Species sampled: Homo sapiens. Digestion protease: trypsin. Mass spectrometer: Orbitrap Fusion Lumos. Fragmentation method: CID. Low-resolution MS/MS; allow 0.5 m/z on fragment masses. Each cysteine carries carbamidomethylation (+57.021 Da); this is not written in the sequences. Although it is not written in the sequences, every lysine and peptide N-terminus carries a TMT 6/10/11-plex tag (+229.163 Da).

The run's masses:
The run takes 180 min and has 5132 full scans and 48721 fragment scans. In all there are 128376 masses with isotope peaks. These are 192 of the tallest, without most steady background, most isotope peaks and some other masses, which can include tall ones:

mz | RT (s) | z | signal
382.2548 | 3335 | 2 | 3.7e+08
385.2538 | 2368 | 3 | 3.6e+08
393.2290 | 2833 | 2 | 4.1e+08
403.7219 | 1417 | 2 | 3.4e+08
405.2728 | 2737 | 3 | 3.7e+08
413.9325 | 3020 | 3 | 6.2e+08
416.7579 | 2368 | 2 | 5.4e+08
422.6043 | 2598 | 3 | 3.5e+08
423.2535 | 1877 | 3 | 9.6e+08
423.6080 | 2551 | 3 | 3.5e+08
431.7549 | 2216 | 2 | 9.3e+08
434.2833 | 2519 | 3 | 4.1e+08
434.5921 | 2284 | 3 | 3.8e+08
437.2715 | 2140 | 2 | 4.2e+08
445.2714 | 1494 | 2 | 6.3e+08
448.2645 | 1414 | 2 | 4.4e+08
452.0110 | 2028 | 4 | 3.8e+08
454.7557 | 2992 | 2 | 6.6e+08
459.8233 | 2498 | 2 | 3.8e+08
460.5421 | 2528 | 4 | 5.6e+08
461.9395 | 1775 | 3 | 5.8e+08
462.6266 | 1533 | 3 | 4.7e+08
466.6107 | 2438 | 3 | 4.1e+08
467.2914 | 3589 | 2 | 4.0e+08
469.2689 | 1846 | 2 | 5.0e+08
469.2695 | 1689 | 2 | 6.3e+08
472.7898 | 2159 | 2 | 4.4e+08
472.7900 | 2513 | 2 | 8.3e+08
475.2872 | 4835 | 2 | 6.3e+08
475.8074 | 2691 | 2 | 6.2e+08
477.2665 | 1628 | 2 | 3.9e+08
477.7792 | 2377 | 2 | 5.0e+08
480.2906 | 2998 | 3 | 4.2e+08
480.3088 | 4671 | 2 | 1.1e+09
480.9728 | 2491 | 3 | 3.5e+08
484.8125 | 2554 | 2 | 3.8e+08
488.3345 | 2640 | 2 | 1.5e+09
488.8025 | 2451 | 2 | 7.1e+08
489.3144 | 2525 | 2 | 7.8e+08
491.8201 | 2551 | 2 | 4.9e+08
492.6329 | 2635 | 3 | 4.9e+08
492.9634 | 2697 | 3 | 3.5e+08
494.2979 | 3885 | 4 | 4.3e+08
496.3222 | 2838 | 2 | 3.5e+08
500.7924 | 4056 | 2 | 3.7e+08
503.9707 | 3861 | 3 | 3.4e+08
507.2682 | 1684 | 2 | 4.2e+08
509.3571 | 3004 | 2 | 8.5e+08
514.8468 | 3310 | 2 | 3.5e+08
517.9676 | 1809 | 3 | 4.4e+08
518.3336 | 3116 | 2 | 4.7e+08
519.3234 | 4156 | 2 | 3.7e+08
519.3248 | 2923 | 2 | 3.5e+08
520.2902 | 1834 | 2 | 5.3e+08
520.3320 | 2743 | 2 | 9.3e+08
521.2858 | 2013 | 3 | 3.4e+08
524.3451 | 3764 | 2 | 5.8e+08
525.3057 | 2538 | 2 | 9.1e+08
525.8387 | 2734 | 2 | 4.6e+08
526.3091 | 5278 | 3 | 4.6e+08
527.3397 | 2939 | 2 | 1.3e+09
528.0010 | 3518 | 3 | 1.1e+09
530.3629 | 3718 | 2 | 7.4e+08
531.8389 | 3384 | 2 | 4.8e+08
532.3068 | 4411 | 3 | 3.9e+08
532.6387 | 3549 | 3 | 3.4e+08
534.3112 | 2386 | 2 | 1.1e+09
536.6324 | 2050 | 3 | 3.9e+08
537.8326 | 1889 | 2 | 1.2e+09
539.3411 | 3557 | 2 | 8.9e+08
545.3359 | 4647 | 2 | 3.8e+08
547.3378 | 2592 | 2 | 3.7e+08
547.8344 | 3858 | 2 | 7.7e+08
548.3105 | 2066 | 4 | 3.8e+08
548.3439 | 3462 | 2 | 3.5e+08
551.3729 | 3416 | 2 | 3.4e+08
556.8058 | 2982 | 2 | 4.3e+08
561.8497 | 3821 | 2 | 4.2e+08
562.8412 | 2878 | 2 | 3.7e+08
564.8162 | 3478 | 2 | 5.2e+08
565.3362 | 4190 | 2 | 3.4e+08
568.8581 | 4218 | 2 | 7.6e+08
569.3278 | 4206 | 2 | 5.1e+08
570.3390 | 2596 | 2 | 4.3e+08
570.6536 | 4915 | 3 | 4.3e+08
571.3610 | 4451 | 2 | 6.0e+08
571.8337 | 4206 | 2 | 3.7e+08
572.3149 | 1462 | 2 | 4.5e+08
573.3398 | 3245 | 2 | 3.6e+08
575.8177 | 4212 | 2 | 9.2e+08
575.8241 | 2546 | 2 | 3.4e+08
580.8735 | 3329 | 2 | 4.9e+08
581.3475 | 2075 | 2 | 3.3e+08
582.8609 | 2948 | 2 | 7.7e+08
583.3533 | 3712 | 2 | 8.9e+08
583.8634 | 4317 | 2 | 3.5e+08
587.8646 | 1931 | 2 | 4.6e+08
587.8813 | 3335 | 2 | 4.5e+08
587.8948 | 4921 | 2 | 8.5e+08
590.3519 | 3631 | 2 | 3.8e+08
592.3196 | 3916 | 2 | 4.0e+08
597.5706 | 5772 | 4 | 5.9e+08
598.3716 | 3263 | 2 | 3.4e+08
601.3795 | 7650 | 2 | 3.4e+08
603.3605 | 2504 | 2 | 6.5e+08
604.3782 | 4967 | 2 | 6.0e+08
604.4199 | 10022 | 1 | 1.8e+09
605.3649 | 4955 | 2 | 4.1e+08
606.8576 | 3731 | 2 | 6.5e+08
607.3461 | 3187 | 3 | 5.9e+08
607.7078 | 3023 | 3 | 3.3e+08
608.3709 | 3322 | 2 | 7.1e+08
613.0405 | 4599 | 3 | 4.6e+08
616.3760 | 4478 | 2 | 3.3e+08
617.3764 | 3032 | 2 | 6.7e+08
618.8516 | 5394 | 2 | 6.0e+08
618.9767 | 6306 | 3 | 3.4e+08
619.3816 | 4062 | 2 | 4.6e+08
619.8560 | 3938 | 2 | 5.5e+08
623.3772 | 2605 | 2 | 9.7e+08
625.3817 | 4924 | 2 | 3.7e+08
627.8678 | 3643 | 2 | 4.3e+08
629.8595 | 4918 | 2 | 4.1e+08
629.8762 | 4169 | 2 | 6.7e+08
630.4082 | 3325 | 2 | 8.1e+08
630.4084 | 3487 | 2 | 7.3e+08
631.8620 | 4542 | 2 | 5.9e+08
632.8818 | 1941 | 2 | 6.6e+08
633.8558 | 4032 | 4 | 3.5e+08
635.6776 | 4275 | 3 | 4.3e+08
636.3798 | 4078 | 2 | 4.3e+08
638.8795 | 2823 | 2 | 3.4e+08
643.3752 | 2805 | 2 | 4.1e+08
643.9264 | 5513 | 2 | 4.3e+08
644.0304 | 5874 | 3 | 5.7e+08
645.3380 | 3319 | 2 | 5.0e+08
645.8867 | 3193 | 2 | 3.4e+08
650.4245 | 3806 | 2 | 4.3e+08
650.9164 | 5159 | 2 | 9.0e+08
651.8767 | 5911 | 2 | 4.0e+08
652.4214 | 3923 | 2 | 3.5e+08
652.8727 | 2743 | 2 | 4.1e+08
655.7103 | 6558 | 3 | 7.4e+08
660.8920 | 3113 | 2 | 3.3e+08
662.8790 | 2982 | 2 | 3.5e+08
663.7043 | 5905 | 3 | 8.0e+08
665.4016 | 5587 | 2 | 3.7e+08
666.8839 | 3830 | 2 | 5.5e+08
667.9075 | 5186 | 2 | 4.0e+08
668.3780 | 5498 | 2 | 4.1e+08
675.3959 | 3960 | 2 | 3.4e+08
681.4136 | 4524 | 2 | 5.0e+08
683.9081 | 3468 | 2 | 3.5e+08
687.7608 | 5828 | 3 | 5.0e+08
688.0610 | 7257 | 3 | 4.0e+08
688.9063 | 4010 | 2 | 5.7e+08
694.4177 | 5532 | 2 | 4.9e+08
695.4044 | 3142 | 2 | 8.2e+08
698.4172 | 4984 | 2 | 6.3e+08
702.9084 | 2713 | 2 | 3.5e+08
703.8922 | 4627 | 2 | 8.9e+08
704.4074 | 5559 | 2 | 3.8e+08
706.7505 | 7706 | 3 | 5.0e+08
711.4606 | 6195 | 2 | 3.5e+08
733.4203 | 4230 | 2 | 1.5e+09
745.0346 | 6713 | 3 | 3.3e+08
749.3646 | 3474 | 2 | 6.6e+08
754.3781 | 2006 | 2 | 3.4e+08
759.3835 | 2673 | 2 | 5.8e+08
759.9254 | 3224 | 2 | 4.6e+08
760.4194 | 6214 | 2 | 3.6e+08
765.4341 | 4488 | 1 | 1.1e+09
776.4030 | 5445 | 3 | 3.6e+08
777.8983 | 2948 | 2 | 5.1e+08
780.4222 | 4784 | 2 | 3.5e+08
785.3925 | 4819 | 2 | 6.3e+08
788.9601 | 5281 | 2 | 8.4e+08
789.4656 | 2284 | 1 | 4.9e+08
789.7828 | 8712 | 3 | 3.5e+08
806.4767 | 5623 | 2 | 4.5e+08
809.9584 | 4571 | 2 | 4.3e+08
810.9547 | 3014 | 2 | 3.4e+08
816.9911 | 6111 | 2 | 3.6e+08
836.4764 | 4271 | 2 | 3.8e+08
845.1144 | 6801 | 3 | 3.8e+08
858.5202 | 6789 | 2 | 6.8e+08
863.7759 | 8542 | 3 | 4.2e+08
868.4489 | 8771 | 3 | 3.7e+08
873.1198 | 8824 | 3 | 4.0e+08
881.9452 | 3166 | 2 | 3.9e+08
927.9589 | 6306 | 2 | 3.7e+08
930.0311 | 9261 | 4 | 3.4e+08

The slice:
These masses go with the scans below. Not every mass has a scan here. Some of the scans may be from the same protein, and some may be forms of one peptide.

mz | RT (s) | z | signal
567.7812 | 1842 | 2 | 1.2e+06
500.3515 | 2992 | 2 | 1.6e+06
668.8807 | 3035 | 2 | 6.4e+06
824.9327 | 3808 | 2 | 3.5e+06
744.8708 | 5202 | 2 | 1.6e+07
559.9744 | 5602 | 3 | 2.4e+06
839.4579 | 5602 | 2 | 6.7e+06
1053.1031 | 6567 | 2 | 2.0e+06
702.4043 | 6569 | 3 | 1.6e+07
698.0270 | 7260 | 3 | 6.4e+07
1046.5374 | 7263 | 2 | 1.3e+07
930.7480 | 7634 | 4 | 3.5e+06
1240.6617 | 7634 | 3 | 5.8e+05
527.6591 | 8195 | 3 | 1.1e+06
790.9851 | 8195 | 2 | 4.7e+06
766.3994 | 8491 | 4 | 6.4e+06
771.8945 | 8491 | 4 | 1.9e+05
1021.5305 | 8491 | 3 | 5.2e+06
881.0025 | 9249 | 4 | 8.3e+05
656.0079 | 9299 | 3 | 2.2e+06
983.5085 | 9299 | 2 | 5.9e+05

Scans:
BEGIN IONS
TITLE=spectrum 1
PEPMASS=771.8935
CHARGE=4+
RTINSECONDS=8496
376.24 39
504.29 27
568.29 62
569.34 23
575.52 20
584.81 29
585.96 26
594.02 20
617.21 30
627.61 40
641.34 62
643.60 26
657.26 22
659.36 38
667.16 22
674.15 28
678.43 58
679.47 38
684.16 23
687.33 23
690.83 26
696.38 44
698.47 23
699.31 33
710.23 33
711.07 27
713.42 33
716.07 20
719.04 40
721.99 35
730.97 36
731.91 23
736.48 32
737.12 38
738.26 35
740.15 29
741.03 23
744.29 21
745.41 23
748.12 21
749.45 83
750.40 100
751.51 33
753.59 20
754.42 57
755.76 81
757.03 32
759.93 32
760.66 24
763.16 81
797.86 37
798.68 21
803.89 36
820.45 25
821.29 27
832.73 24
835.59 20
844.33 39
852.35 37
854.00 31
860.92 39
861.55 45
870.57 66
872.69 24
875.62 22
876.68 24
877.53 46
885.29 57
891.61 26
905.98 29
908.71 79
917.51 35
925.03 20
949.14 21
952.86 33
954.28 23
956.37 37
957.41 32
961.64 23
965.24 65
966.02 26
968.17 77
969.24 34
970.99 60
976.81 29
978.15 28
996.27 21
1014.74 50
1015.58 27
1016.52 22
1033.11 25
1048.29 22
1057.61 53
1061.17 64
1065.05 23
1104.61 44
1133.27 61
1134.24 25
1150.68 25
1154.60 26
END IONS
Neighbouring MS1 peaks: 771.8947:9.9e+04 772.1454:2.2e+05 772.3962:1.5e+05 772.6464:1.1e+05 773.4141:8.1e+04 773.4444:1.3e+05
Peak identities: 568.29 y4 | 696.38 y5 +Q | 1057.61 y8 +TFL | 860.92 y14 2+ | 917.51 y15 2+ +L | 968.17 y16 2+ +T | 1061.17 y18 2+ +GE | 1104.61 y19 2+ +S | 1133.27 y20 2+ +G | 678.43 b4 | 749.45 b5 +A | 820.45 b6 +A | 877.53 b7 +G | 1150.68 b10 +SGE | 908.71 b16 2+ | 965.24 b17 2+ +L | 1014.74 b18 2+ +V | 1065.05 b19 2+ +T | 835.59 b15-H2O 2+ | 569.34 y4 iso1
Top hit: TFAEAAGSGETLSVDQLVTFLQHQQR and a sodium ion in place of a proton (+21.982 Da), position not fixed by the fragments
Probability correct: 90%
Alternatives: none
From: 1-phosphatidylinositol 4,5-bisphosphate phosphodiesterase delta-1 (PLCD1, P51178)

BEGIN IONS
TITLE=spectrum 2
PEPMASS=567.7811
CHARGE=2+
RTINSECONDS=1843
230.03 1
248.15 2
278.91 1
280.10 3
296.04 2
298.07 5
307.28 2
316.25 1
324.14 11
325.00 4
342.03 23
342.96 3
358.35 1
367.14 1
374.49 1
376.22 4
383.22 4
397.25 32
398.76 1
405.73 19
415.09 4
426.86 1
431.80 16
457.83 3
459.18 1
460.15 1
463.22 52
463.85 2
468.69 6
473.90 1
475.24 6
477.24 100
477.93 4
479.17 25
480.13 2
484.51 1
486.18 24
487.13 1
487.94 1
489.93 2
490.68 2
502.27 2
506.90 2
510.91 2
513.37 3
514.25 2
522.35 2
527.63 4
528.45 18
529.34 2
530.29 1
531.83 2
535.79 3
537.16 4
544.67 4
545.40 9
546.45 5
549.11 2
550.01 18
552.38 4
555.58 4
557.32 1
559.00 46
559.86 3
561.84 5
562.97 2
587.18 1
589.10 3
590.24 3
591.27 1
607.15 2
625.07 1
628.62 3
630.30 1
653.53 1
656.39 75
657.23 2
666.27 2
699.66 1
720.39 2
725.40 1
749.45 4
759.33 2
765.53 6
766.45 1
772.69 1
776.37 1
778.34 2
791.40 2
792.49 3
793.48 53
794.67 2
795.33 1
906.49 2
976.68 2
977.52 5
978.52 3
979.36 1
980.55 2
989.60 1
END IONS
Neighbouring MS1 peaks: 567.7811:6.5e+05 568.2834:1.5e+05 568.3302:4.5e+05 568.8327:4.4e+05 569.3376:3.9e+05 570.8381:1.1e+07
Peak identities: 342.03 y2 +CY | 479.17 y3 +H | 607.15 y4 +Q | 528.45 b3 +NAL | 656.39 b4 +Q | 793.48 b5 +H | 477.24 b6 2+ +C | 324.14 y2-H2O | 397.25 b2-H2O or b5 2+ | 559.00 precursor-H2O 2+ | 480.13 y3 iso1 | 529.34 b3 iso1 | 657.23 b4 iso1 | 794.67 b5 iso1
Top hit: NALQHCY
Probability correct: 99%
Alternatives: none
From: Lymphoid-specific helicase (HELLS, Q9NRZ9)

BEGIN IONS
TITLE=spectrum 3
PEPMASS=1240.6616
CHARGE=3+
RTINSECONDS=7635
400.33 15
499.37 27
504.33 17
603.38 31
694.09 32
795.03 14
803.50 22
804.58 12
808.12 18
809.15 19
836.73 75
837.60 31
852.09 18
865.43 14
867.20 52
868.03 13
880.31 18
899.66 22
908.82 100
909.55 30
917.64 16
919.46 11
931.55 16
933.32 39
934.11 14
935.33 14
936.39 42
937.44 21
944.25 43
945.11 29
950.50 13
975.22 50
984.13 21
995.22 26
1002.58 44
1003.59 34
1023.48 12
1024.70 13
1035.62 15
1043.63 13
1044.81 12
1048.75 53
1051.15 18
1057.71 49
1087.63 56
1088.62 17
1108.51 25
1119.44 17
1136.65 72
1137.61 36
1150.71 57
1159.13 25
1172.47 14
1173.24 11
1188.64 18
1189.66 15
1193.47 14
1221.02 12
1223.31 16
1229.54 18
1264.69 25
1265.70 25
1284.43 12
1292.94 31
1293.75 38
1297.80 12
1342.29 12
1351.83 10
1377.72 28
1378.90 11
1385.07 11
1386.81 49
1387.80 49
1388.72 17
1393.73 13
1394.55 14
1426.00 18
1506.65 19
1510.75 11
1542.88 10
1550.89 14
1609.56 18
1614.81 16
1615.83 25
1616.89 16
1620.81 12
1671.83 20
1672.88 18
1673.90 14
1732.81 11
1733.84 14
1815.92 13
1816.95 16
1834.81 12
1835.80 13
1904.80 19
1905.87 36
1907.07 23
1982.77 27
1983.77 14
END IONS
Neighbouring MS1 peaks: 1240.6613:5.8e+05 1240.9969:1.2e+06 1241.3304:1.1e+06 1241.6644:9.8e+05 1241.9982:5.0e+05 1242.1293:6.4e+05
Peak identities: 504.33 y2 +QK | 603.38 y3 +V | 803.50 y5 +TV | 931.55 y6 +Q | 1002.58 y7 +A | 1188.64 y9 +SV | 1386.81 y11 +PT | 694.09 y11 2+ | 1614.81 y13 +PM | 808.12 y13 2+ | 1671.83 y14 +G | 836.73 y14 2+ | 1815.92 y16 +GS | 908.82 y16 2+ | 944.25 y17 2+ +A | 1051.15 y19 2+ +LT | 1292.94 y24 2+ | 865.43 b5 | 936.39 b6 +A | 1023.48 b7 +S | 1136.65 b8 +L | 1193.47 b9 +G | 1377.72 b11 +AL | 1732.81 b14 +QNL | 899.66 y16-H2O 2+ | 919.46 b6-NH3 | 1816.95 b15-NH3 | 1108.51 y20 2+ or a8 | 1264.69 b10 or y23 2+ | 804.58 y5 iso1 | 937.44 b6 iso1 | 1003.59 y7 iso1 | 1137.61 b8 iso1 | 1189.66 y9 iso1 | 1378.90 b11 iso1 | 1387.80 y11 iso1 | 1733.84 b14 iso1
Top hit: NYTQEASLGALQNLTAGSGPMPTSVAQTVVQK
Probability correct: 99%
Alternatives: none
From: Plakophilin-2 (PKP2, Q99959)

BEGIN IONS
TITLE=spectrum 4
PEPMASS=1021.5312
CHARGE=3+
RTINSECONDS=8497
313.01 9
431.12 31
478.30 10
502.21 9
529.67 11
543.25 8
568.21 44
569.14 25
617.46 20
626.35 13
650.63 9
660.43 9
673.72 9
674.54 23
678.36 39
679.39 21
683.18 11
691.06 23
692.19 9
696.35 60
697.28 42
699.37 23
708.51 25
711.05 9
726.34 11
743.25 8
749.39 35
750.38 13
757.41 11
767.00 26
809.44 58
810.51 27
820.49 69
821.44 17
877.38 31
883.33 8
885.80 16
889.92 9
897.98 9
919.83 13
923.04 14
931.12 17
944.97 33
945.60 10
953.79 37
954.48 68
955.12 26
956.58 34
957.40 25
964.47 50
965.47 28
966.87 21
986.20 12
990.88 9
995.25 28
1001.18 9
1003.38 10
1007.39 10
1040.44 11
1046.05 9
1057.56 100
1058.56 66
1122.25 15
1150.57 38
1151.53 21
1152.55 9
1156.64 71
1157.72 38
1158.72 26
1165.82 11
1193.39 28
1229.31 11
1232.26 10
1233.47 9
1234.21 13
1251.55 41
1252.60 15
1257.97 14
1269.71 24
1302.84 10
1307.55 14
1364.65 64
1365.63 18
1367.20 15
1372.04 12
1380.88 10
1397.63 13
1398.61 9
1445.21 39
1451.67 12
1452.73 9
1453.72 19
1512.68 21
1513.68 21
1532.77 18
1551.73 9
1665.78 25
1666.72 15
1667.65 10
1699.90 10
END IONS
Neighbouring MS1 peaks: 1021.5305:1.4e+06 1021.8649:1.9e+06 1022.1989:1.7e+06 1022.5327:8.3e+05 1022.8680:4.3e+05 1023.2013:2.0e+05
Compared with scan 1, this peptide measures about 21.97 Da lighter. Recurring here: that scan's b4, b5, b6, b7, b10, y4, y5 and y8. Shifted by that mass, divided by the ion's charge: that scan's b17 2+ to 954.48, y20 2+ to 1122.25.
Peak identities: 431.12 y3 +QQR | 568.21 y4 +H | 696.35 y5 +Q | 809.44 y6 +L | 956.58 y7 +F | 1057.56 y8 +T | 1156.64 y9 +V | 1269.71 y10 +L | 1397.63 y11 +Q | 699.37 y11 2+ | 1512.68 y12 +D | 1122.25 y20 2+ | 1193.39 y22 2+ +AA | 1257.97 y23 2+ +E | 478.30 b2 +TF | 678.36 b4 +AE | 749.39 b5 +A | 820.49 b6 +A | 877.38 b7 +G | 964.47 b8 +S | 1150.57 b10 +GE | 1251.55 b11 +T | 1364.65 b12 +L | 1451.67 b13 +S | 726.34 b13 2+ | 1665.78 b15 +VD | 954.48 b17 2+ +QL | 1380.88 b24 2+ | 1445.21 b25 2+ +Q | 1532.77 b14-H2O | 767.00 b14-H2O 2+ | 944.97 b17-H2O 2+ | 679.39 b4 iso1 | 750.38 b5 iso1 | 810.51 y6 iso1 | 821.44 b6 iso1 | 957.40 y7 iso1 | 965.47 b8 iso1 | 1058.56 y8 iso1 | 1151.53 b10 iso1 | 1252.60 b11 iso1 | 1365.63 b12 iso1 | 1398.61 y11 iso1 | 1452.73 b13 iso1 | 1513.68 y12 iso1 | 1666.72 b15 iso1
Top hit: TFAEAAGSGETLSVDQLVTFLQHQQR
Probability correct: 99%
Alternatives: none
From: 1-phosphatidylinositol 4,5-bisphosphate phosphodiesterase delta-1 (PLCD1, P51178)

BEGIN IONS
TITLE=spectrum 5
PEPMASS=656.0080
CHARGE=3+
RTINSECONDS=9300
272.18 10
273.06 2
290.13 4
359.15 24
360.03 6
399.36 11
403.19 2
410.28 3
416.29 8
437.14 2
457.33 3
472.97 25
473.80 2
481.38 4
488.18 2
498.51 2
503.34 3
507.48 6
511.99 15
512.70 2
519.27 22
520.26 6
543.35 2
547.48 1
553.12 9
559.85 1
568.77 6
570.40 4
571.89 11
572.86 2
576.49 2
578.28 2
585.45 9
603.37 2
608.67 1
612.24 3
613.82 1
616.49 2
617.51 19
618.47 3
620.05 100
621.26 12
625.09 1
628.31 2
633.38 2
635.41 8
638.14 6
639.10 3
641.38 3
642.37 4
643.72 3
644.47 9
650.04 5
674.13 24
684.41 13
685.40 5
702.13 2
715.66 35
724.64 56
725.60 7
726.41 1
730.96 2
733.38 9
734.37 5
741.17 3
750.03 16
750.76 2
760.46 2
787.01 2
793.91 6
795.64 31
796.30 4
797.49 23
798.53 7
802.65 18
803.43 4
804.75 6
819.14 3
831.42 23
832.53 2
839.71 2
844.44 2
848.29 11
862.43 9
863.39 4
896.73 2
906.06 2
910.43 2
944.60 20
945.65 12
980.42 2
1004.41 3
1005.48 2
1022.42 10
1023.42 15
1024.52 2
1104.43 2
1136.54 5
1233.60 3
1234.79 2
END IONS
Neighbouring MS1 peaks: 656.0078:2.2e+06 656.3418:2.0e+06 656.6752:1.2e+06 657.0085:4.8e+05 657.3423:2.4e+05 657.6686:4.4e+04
Peak identities: 272.18 y2 +PR | 359.15 y3 +S | 519.27 y4 +C | 733.38 y6 +LT | 862.43 y7 +E | 1022.42 y8 +C | 511.99 y8 2+ | 585.45 y9 2+ +F | 457.33 b2 +NL | 570.40 b3 +L | 684.41 b4 +N | 797.49 b5 +L | 399.36 b5 2+ | 944.60 b6 +F | 472.97 b6 2+ | 553.12 b7 2+ +C | 1233.60 b8 +E | 617.51 b8 2+ | 674.13 b9 2+ +L | 724.64 b10 2+ +T | 848.29 b12 2+ +CS | 1004.41 y8-H2O | 715.66 b10-H2O 2+ | 795.64 b11-H2O 2+ | 360.03 y3 iso1 | 520.26 y4 iso1 | 685.40 b4 iso1 | 734.37 y6 iso1 | 798.53 b5 iso1 | 863.39 y7 iso1 | 945.65 b6 iso1 | 1005.48 y8-H2O iso1 | 1234.79 b8 iso1
Top hit: NLLNLFCELTCSPR
Probability correct: 99%
Alternatives: none
From: NPC intracellular cholesterol transporter 1 (NPC1, O15118)

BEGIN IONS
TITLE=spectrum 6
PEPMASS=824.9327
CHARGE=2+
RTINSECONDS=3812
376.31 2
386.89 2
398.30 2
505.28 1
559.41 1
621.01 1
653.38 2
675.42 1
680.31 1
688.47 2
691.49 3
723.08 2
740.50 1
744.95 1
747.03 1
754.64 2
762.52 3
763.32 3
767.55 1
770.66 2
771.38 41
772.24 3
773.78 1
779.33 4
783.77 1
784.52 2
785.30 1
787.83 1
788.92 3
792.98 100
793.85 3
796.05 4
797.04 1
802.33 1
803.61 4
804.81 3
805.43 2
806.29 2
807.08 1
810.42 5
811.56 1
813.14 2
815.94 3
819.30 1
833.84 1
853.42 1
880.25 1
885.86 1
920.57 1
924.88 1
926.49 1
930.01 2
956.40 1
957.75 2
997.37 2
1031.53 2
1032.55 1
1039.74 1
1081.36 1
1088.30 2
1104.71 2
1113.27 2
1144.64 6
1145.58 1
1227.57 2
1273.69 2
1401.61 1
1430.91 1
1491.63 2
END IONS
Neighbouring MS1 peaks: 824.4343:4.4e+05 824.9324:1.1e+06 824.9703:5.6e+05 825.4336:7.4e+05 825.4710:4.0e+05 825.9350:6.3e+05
Peak identities: 997.37 y6 | 1144.64 y7 +F | 723.08 b4 | 815.94 precursor-H2O 2+ | 1145.58 y7 iso1
Top hit: QM[Oxidation]FAQMYQK
Probability correct: 90%
Alternatives: none
From: Annexin A7 (ANXA7, P20073)

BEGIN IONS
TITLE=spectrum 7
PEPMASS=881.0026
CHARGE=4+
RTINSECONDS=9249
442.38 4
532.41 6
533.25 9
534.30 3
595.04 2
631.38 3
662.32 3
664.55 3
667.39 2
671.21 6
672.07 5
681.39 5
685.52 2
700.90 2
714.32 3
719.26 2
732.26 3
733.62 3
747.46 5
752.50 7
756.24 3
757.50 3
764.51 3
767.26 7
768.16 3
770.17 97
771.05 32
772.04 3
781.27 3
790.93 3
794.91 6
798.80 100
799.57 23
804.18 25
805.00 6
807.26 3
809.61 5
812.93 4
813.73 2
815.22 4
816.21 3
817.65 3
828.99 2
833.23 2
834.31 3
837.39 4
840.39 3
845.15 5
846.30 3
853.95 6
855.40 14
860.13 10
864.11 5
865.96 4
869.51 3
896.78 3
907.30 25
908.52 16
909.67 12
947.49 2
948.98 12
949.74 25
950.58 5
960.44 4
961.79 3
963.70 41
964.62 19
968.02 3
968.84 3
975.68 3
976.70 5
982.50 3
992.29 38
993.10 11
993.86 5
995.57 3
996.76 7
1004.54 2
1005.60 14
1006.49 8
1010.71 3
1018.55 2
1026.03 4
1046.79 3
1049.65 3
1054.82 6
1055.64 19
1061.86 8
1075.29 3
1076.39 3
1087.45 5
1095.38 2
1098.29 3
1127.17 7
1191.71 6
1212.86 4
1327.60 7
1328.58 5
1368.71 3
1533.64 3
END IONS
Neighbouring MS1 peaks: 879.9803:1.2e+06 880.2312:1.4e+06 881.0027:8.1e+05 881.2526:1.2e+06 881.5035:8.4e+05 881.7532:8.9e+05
Peak identities: 733.62 y2 +KK | 1061.86 y6 | 770.17 y11 2+ | 798.80 y12 2+ +G | 855.40 y13 2+ +I | 948.98 y15 2+ +MG | 1005.60 y16 2+ +I | 442.38 b2 +IV | 662.32 b4 +GY | 995.57 b7 +FVS | 1327.60 b10 +GCD | 907.30 b15 2+ | 963.70 b16 2+ +I | 992.29 b17 2+ +G | 1328.58 b10 iso1
Top hit: IVGYFVSGCDPSIMGIGPVPAISGALKK
Probability correct: 99%
Alternatives: none
From: 3-ketoacyl-CoA thiolase, mitochondrial (ACAA2, P42765)

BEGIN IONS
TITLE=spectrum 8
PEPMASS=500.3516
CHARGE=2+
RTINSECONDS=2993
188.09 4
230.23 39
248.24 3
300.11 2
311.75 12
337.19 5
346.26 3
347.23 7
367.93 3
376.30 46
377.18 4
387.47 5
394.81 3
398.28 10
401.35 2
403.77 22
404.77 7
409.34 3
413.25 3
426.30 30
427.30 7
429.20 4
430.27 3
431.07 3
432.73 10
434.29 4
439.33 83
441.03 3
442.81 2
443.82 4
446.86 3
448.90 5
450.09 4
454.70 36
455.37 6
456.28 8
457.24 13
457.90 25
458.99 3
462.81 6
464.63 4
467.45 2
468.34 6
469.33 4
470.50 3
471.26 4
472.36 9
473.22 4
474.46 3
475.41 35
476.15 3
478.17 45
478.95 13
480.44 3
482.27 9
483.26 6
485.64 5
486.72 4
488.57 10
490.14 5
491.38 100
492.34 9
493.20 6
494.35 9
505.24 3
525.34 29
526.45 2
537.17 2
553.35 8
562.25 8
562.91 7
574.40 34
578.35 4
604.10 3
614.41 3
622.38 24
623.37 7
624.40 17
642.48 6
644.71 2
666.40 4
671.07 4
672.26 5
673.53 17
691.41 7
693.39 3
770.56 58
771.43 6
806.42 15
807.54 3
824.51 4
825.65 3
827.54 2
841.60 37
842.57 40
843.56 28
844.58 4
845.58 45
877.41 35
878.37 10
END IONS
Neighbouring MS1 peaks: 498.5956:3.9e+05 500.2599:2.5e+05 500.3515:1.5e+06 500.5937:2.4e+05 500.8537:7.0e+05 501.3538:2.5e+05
Peak identities: no ion series assigned
Top hit: no confident match

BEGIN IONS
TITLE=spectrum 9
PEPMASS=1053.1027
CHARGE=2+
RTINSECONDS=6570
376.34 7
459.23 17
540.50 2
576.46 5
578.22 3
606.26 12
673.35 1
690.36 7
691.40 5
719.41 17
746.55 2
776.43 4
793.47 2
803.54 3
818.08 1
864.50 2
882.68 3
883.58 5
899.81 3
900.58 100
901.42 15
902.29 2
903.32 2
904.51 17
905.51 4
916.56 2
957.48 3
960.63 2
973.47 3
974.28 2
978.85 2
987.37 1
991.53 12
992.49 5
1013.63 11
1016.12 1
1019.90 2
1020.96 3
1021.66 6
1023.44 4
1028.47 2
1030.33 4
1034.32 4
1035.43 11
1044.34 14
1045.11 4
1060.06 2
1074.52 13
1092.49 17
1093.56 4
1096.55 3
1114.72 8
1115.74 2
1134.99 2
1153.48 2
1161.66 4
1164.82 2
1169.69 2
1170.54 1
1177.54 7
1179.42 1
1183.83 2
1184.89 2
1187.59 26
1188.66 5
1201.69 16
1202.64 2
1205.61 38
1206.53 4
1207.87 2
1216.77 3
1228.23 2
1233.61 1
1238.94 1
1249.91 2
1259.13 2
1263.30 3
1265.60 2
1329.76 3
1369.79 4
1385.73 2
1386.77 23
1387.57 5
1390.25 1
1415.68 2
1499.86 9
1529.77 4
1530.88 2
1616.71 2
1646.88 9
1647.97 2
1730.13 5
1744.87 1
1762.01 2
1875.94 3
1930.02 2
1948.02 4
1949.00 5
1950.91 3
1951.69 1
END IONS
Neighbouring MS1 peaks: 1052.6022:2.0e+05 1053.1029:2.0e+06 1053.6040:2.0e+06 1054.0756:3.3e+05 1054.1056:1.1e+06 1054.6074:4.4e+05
Peak identities: 376.34 y1 +K | 576.46 y3 +SL | 690.36 y4 +N | 803.54 y5 +L | 900.58 y6 +P | 1013.63 y7 +I | 1114.72 y8 +T | 1201.69 y9 +S | 1329.76 y10 +Q | 1386.77 y11 +G | 1499.86 y12 +I | 1646.88 y13 +F | 459.23 b2 +ND | 606.26 b3 +F | 719.41 b4 +I | 776.43 b5 +G | 904.51 b6 +Q | 991.53 b7 +S | 1092.49 b8 +T | 1205.61 b9 +I | 1529.77 b12 +PLN | 1616.71 b13 +S | 883.58 y6-NH3 | 1369.79 y11-NH3 | 973.47 b7-H2O | 1074.52 b8-H2O | 1187.59 b9-H2O | 578.22 a3 | 1044.34 precursor-H2O 2+ | 901.42 y6 iso1 | 905.51 b6 iso1 | 974.28 b7-H2O iso1 | 992.49 b7 iso1 | 1093.56 b8 iso1 | 1115.74 y8 iso1 | 1202.64 y9 iso1 | 1206.53 b9 iso1 | 1387.57 y11 iso1 | 1530.88 b12 iso1 | 1647.97 y13 iso1
Top hit: NDFIGQSTIPLNSLK
Probability correct: 99%
Alternatives: none
From: 1-phosphatidylinositol 4,5-bisphosphate phosphodiesterase delta-1 (PLCD1, P51178)

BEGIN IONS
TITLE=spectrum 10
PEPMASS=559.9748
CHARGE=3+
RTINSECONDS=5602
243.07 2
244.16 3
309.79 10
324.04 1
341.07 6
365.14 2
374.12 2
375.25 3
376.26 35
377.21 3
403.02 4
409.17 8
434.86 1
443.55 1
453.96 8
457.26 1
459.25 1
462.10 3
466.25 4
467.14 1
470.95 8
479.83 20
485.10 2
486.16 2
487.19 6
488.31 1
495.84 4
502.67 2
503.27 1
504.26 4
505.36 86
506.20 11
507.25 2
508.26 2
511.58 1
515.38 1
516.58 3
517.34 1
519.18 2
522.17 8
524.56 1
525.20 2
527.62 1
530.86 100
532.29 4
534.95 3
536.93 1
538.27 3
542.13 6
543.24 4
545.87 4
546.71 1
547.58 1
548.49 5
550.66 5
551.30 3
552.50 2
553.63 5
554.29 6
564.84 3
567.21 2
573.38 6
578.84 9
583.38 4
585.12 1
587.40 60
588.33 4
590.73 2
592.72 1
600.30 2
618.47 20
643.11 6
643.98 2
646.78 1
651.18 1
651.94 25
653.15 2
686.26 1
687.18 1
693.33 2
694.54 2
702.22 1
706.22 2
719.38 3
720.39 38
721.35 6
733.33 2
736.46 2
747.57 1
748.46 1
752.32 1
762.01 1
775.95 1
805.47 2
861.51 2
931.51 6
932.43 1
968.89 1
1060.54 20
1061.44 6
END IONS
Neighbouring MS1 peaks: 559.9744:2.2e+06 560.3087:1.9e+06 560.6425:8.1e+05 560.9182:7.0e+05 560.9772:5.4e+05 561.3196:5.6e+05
Peak identities: 376.26 y1 +K | 505.36 y2 +E | 618.47 y3 +L | 309.79 y3 2+ | 479.83 y6 2+ +PNE | 573.38 b3 +IDD | 720.39 b4 +F | 409.17 b5 2+ +P | 931.51 b6 +N | 466.25 b6 2+ | 1060.54 b7 +E | 530.86 b7 2+ | 587.40 b8 2+ +L | 651.94 b9 2+ +E | 522.17 b7-H2O 2+ or b7-NH3 2+ | 377.21 y1 iso1 | 506.20 y2 iso1 | 721.35 b4 iso1 | 932.43 b6 iso1 | 1061.44 b7 iso1
Top hit: IDDFPNELEK
Probability correct: 99%
Alternatives: none
From: Lymphoid-specific helicase (HELLS, Q9NRZ9)

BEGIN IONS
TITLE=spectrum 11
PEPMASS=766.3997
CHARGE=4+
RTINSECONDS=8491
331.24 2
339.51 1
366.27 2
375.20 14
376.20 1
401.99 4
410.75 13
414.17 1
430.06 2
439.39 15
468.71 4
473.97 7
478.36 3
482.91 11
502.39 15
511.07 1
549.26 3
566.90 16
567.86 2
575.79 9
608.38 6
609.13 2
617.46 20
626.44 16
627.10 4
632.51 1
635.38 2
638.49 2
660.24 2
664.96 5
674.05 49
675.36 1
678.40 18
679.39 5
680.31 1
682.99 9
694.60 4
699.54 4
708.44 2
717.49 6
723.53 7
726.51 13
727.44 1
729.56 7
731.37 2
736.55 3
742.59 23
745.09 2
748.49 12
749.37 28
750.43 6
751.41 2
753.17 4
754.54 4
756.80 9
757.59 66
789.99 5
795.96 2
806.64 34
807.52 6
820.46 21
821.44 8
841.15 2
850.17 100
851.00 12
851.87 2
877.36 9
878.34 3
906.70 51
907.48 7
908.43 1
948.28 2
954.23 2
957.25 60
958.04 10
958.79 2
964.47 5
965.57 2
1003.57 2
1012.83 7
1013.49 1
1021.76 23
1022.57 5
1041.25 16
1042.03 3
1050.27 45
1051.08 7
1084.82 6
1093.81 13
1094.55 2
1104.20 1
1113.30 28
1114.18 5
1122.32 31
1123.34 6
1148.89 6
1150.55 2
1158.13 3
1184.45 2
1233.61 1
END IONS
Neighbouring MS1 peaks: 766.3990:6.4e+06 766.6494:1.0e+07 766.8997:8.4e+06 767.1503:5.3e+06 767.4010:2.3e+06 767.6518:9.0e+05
The same neutral mass as scan 4, at another charge and at about the same time. Shared peaks include scan 4's b2, b4, b5, b6, b7, b8, b13 2+ and y20 2+.
Peak identities: 806.64 y13 2+ | 850.17 y14 2+ +S | 906.70 y15 2+ +L | 957.25 y16 2+ +T | 1021.76 y17 2+ +E | 1050.27 y18 2+ +G | 1093.81 y19 2+ +S | 1122.32 y20 2+ +G | 478.36 b2 +TF | 549.26 b3 +A | 678.40 b4 +E | 749.37 b5 +A | 375.20 b5 2+ | 820.46 b6 +A | 410.75 b6 2+ | 877.36 b7 +G | 439.39 b7 2+ | 964.47 b8 +S | 482.91 b8 2+ | 575.79 b10 2+ +GE | 682.99 b12 2+ +TL | 726.51 b13 2+ +S | 1041.25 y18-H2O 2+ | 1113.30 y20-H2O 2+ | 731.37 b5-H2O | 626.44 b11 2+ or y10-H2O 2+ | 750.43 b5 iso1 | 821.44 b6 iso1 | 878.34 b7 iso1 | 965.57 b8 iso1
Top hit: TFAEAAGSGETLSVDQLVTFLQHQQR
Probability correct: 99%
Alternatives: none
From: 1-phosphatidylinositol 4,5-bisphosphate phosphodiesterase delta-1 (PLCD1, P51178)

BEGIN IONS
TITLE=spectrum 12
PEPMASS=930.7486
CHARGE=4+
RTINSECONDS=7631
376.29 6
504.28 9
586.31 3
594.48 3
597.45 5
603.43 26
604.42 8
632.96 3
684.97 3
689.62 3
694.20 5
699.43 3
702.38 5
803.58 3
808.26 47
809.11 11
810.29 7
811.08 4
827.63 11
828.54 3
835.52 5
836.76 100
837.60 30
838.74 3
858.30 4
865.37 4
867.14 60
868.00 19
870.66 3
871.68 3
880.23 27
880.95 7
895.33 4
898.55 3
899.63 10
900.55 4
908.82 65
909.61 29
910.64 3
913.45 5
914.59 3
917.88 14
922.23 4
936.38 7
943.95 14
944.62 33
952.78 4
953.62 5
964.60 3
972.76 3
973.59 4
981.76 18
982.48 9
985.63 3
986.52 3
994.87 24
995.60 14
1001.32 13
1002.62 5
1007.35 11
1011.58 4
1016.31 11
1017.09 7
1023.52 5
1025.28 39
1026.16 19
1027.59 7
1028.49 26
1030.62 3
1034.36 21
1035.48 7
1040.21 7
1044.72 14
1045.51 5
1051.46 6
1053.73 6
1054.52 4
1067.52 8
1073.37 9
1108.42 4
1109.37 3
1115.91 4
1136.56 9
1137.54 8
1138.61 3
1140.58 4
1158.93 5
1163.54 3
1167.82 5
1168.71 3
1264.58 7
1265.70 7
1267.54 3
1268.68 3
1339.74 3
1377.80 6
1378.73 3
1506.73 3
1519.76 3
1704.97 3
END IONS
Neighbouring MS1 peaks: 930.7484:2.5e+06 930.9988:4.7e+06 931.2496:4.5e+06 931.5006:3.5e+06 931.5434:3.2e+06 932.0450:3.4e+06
The same neutral mass as scan 3, at another charge and at about the same time. Recurring here: that scan's b11, y2, y3, y5, y7, y13 2+, y14 2+ and y16 2+.
Peak identities: 376.29 y1 +K | 504.28 y2 +Q | 603.43 y3 +V | 702.38 y4 +V | 803.58 y5 +T | 1002.62 y7 +AQ | 808.26 y13 2+ | 836.76 y14 2+ +G | 880.23 y15 2+ +S | 908.82 y16 2+ +G | 994.87 y18 2+ +TA | 865.37 b5 | 936.38 b6 +A | 1023.52 b7 +S | 1136.56 b8 +L | 1377.80 b11 +GAL | 867.14 b14 2+ +QNL | 981.76 b17 2+ +TAG | 1025.28 b18 2+ +S | 1053.73 b19 2+ +G | 899.63 y16-H2O 2+ | 1016.31 b18-H2O 2+ | 1044.72 b19-H2O 2+ | 995.60 a7 | 943.95 y17 2+ or b16-H2O 2+ | 604.42 y3 iso1 | 1137.54 b8 iso1 | 1378.73 b11 iso1
Top hit: NYTQEASLGALQNLTAGSGPMPTSVAQTVVQK
Probability correct: 99%
Alternatives: none
From: Plakophilin-2 (PKP2, Q99959)

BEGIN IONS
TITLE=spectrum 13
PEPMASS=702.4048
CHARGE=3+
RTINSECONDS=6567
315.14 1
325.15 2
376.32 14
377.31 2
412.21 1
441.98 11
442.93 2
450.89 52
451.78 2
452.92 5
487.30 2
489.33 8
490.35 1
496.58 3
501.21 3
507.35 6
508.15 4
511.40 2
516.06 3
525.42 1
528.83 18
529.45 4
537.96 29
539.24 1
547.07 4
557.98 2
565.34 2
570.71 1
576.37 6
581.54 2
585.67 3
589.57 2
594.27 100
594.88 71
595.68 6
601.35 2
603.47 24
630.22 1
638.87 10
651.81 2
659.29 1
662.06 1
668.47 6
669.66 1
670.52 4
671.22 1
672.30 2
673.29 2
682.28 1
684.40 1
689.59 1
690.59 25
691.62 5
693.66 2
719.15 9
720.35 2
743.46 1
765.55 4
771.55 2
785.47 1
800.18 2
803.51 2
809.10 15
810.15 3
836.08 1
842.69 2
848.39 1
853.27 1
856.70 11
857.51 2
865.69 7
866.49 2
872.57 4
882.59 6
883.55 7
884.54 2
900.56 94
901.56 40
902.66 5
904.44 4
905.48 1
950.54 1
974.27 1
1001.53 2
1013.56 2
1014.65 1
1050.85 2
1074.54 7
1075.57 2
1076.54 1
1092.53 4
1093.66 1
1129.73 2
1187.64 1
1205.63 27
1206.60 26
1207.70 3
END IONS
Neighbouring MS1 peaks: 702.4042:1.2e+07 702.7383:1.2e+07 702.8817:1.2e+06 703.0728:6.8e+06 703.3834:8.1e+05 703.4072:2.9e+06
Same neutral mass as scan 9, in a different charge state and at about the same time. Shared peaks include scan 9's b6, b8, b9, y1, y3, y4 and y6.
Peak identities: 376.32 y1 +K | 489.33 y2 +L | 576.37 y3 +S | 690.59 y4 +N | 900.56 y6 +PL | 450.89 y6 2+ | 507.35 y7 2+ +I | 557.98 y8 2+ +T | 904.44 b6 | 1092.53 b8 +ST | 1205.63 b9 +I | 603.47 b9 2+ | 765.55 b12 2+ +PLN | 809.10 b13 2+ +S | 865.69 b14 2+ +L | 882.59 y6-H2O | 883.55 y6-NH3 | 1074.54 b8-H2O | 537.96 b8-H2O 2+ | 594.27 b9-H2O 2+ | 856.70 b14-H2O 2+ | 377.31 y1 iso1 | 490.35 y2 iso1 | 691.62 y4 iso1 | 884.54 y6-NH3 iso1 | 901.56 y6 iso1 | 905.48 b6 iso1 | 1075.57 b8-H2O iso1 | 1093.66 b8 iso1 | 1206.60 b9 iso1
Top hit: NDFIGQSTIPLNSLK
Probability correct: 99%
Alternatives: none
From: 1-phosphatidylinositol 4,5-bisphosphate phosphodiesterase delta-1 (PLCD1, P51178)

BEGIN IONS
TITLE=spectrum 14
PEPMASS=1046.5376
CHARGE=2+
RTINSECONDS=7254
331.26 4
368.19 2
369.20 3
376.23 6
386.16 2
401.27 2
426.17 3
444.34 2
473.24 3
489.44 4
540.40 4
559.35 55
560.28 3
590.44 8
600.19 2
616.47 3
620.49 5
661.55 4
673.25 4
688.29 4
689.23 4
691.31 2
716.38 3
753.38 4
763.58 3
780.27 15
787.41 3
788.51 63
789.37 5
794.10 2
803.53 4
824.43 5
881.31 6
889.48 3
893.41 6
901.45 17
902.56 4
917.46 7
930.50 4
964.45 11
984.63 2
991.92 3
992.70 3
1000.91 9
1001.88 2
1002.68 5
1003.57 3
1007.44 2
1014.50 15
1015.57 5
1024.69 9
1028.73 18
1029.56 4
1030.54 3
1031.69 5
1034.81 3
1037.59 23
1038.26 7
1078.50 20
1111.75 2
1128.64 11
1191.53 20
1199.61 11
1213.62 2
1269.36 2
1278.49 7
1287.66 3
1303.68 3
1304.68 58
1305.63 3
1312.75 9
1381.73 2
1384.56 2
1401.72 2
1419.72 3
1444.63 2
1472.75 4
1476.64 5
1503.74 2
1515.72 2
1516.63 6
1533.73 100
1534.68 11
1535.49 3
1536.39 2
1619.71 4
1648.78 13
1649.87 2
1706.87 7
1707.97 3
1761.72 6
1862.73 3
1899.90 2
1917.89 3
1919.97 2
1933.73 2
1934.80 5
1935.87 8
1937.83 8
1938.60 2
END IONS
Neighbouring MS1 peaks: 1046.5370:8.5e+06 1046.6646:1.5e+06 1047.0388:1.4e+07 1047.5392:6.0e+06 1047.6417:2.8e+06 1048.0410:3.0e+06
Peak identities: 386.16 y3 +PNR | 473.24 y4 +S | 780.27 y6 +CF | 893.41 y7 +L | 964.45 y8 +A | 1078.50 y9 +N | 1191.53 y10 +I | 1304.68 y11 +I | 1419.72 y12 +D | 1476.64 y13 +G | 1533.73 y14 +G | 1648.78 y15 +D | 331.26 b1 +T | 444.34 b2 +L | 559.35 b3 +D | 616.47 b4 +G | 673.25 b5 +G | 788.51 b6 +D | 901.45 b7 +I | 1014.50 b8 +I | 1128.64 b9 +N | 1199.61 b10 +A | 1312.75 b11 +L | 1472.75 b12 +C | 1619.71 b13 +F | 1706.87 b14 +S | 1917.89 b16 +PN | 368.19 y3-H2O | 369.20 y3-NH3 | 1287.66 y11-NH3 | 1401.72 y12-H2O | 1515.72 y14-H2O | 1516.63 y14-NH3 | 1899.90 b16-H2O | 1037.59 precursor-H2O 2+ | 560.28 b3 iso1 | 789.37 b6 iso1 | 902.56 b7 iso1 | 1015.57 b8 iso1 | 1305.63 y11 iso1 | 1534.68 y14 iso1 | 1649.87 y15 iso1 | 1707.97 b14 iso1
Top hit: TLDGGDIINALCFSPNR
Probability correct: 99%
Alternatives: none
From: Small ribosomal subunit protein RACK1 (RACK1, P63244)

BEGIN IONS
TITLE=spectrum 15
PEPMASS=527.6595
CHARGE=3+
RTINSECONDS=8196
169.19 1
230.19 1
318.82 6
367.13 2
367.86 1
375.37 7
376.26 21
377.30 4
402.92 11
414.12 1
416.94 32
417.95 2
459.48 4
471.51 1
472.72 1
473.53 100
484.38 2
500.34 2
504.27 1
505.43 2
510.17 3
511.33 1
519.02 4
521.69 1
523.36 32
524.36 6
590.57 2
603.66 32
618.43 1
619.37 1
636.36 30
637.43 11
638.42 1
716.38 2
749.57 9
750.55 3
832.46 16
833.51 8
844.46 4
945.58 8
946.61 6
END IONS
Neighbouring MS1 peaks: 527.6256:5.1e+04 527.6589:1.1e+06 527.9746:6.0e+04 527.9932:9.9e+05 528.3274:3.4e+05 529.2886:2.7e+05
Peak identities: 376.26 y1 +K | 523.36 y2 +F | 749.57 y4 +IL | 375.37 y4 2+ | 377.30 b1 +F | 832.46 b5 | 416.94 b5 2+ | 603.66 b8 2+ +ILF | 473.53 y6 2+ or b6 2+ | 636.36 b3 or y3 | 945.58 b6 or y6 | 524.36 y2 iso1 | 750.55 y4 iso1 | 833.51 b5 iso1
Top hit: FVCPVILFK
Probability correct: 99%
Alternatives: none
From: Phosphatidylinositol-3,5-bisphosphate 3-phosphatase MTMR14 (MTMR14, Q8NCE2)

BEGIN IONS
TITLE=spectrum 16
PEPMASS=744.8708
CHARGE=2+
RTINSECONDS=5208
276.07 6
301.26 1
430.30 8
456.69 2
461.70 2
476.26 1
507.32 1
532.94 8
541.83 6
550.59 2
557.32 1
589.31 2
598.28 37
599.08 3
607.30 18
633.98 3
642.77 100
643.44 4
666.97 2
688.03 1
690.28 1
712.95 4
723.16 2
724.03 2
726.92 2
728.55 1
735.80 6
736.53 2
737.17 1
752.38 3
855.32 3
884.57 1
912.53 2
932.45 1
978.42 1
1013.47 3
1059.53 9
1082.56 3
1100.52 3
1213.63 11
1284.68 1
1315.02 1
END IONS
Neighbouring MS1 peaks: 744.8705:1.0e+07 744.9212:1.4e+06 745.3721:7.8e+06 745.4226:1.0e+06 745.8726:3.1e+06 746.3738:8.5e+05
Peak identities: 276.07 y2 +AW | 476.26 y4 +SL | 1059.53 y9 | 301.26 b1 +A | 430.30 b2 +E | 752.38 b5 +PPQ | 1013.47 b7 +CT | 1100.52 b8 +S | 1213.63 b9 +L | 1284.68 b10 +A | 607.30 b4-NH3 | 1082.56 b8-H2O | 735.80 precursor-H2O 2+
Top hit: AEPPQCTSLAW
Probability correct: 99%
Alternatives: none
From: Small ribosomal subunit protein RACK1 (RACK1, P63244)

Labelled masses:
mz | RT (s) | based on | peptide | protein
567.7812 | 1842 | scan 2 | NALQHCY | HELLS
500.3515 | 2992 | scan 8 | no label | -
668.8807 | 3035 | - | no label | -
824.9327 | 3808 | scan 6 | QM[Oxidation]FAQMYQK | ANXA7
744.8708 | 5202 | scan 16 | AEPPQCTSLAW | RACK1
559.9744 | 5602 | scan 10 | IDDFPNELEK | HELLS
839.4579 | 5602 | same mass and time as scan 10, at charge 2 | IDDFPNELEK | HELLS
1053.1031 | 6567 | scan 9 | NDFIGQSTIPLNSLK | PLCD1
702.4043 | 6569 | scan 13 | NDFIGQSTIPLNSLK | PLCD1
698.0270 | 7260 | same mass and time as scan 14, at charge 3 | TLDGGDIINALCFSPNR | RACK1
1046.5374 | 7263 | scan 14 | TLDGGDIINALCFSPNR | RACK1
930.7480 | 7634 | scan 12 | NYTQEASLGALQNLTAGSGPMPTSVAQTVVQK | PKP2
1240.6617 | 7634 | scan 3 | NYTQEASLGALQNLTAGSGPMPTSVAQTVVQK | PKP2
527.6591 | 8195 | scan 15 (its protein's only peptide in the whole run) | FVCPVILFK | MTMR14 (rests on one peptide)
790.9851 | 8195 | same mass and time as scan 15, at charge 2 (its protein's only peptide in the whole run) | FVCPVILFK | MTMR14 (rests on one peptide)
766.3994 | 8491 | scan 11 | TFAEAAGSGETLSVDQLVTFLQHQQR | PLCD1
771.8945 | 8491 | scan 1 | TFAEAAGSGETLSVDQLVTFLQHQQR and a sodium ion in place of a proton (+21.982 Da), position not fixed by the fragments | PLCD1
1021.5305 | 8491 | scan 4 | TFAEAAGSGETLSVDQLVTFLQHQQR | PLCD1
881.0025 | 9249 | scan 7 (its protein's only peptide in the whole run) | IVGYFVSGCDPSIMGIGPVPAISGALKK | ACAA2 (rests on one peptide)
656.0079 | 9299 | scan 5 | NLLNLFCELTCSPR | NPC1
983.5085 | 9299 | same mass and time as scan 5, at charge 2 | NLLNLFCELTCSPR | NPC1

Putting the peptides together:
- Scans 1, 4, 9, 11 and 13: 2 peptides of 1-phosphatidylinositol 4,5-bisphosphate phosphodiesterase delta-1 (PLCD1, P51178). These scans cover residues 217-242 and 713-727 of its 756 residues.
- Scans 2 and 10: 2 peptides of Lymphoid-specific helicase (HELLS, Q9NRZ9). These scans cover residues 341-347 and 521-530 of its 838 residues.
- Scans 14 and 16: 2 peptides of Small ribosomal subunit protein RACK1 (RACK1, P63244). These scans cover residues 229-245 and 281-291 of its 317 residues.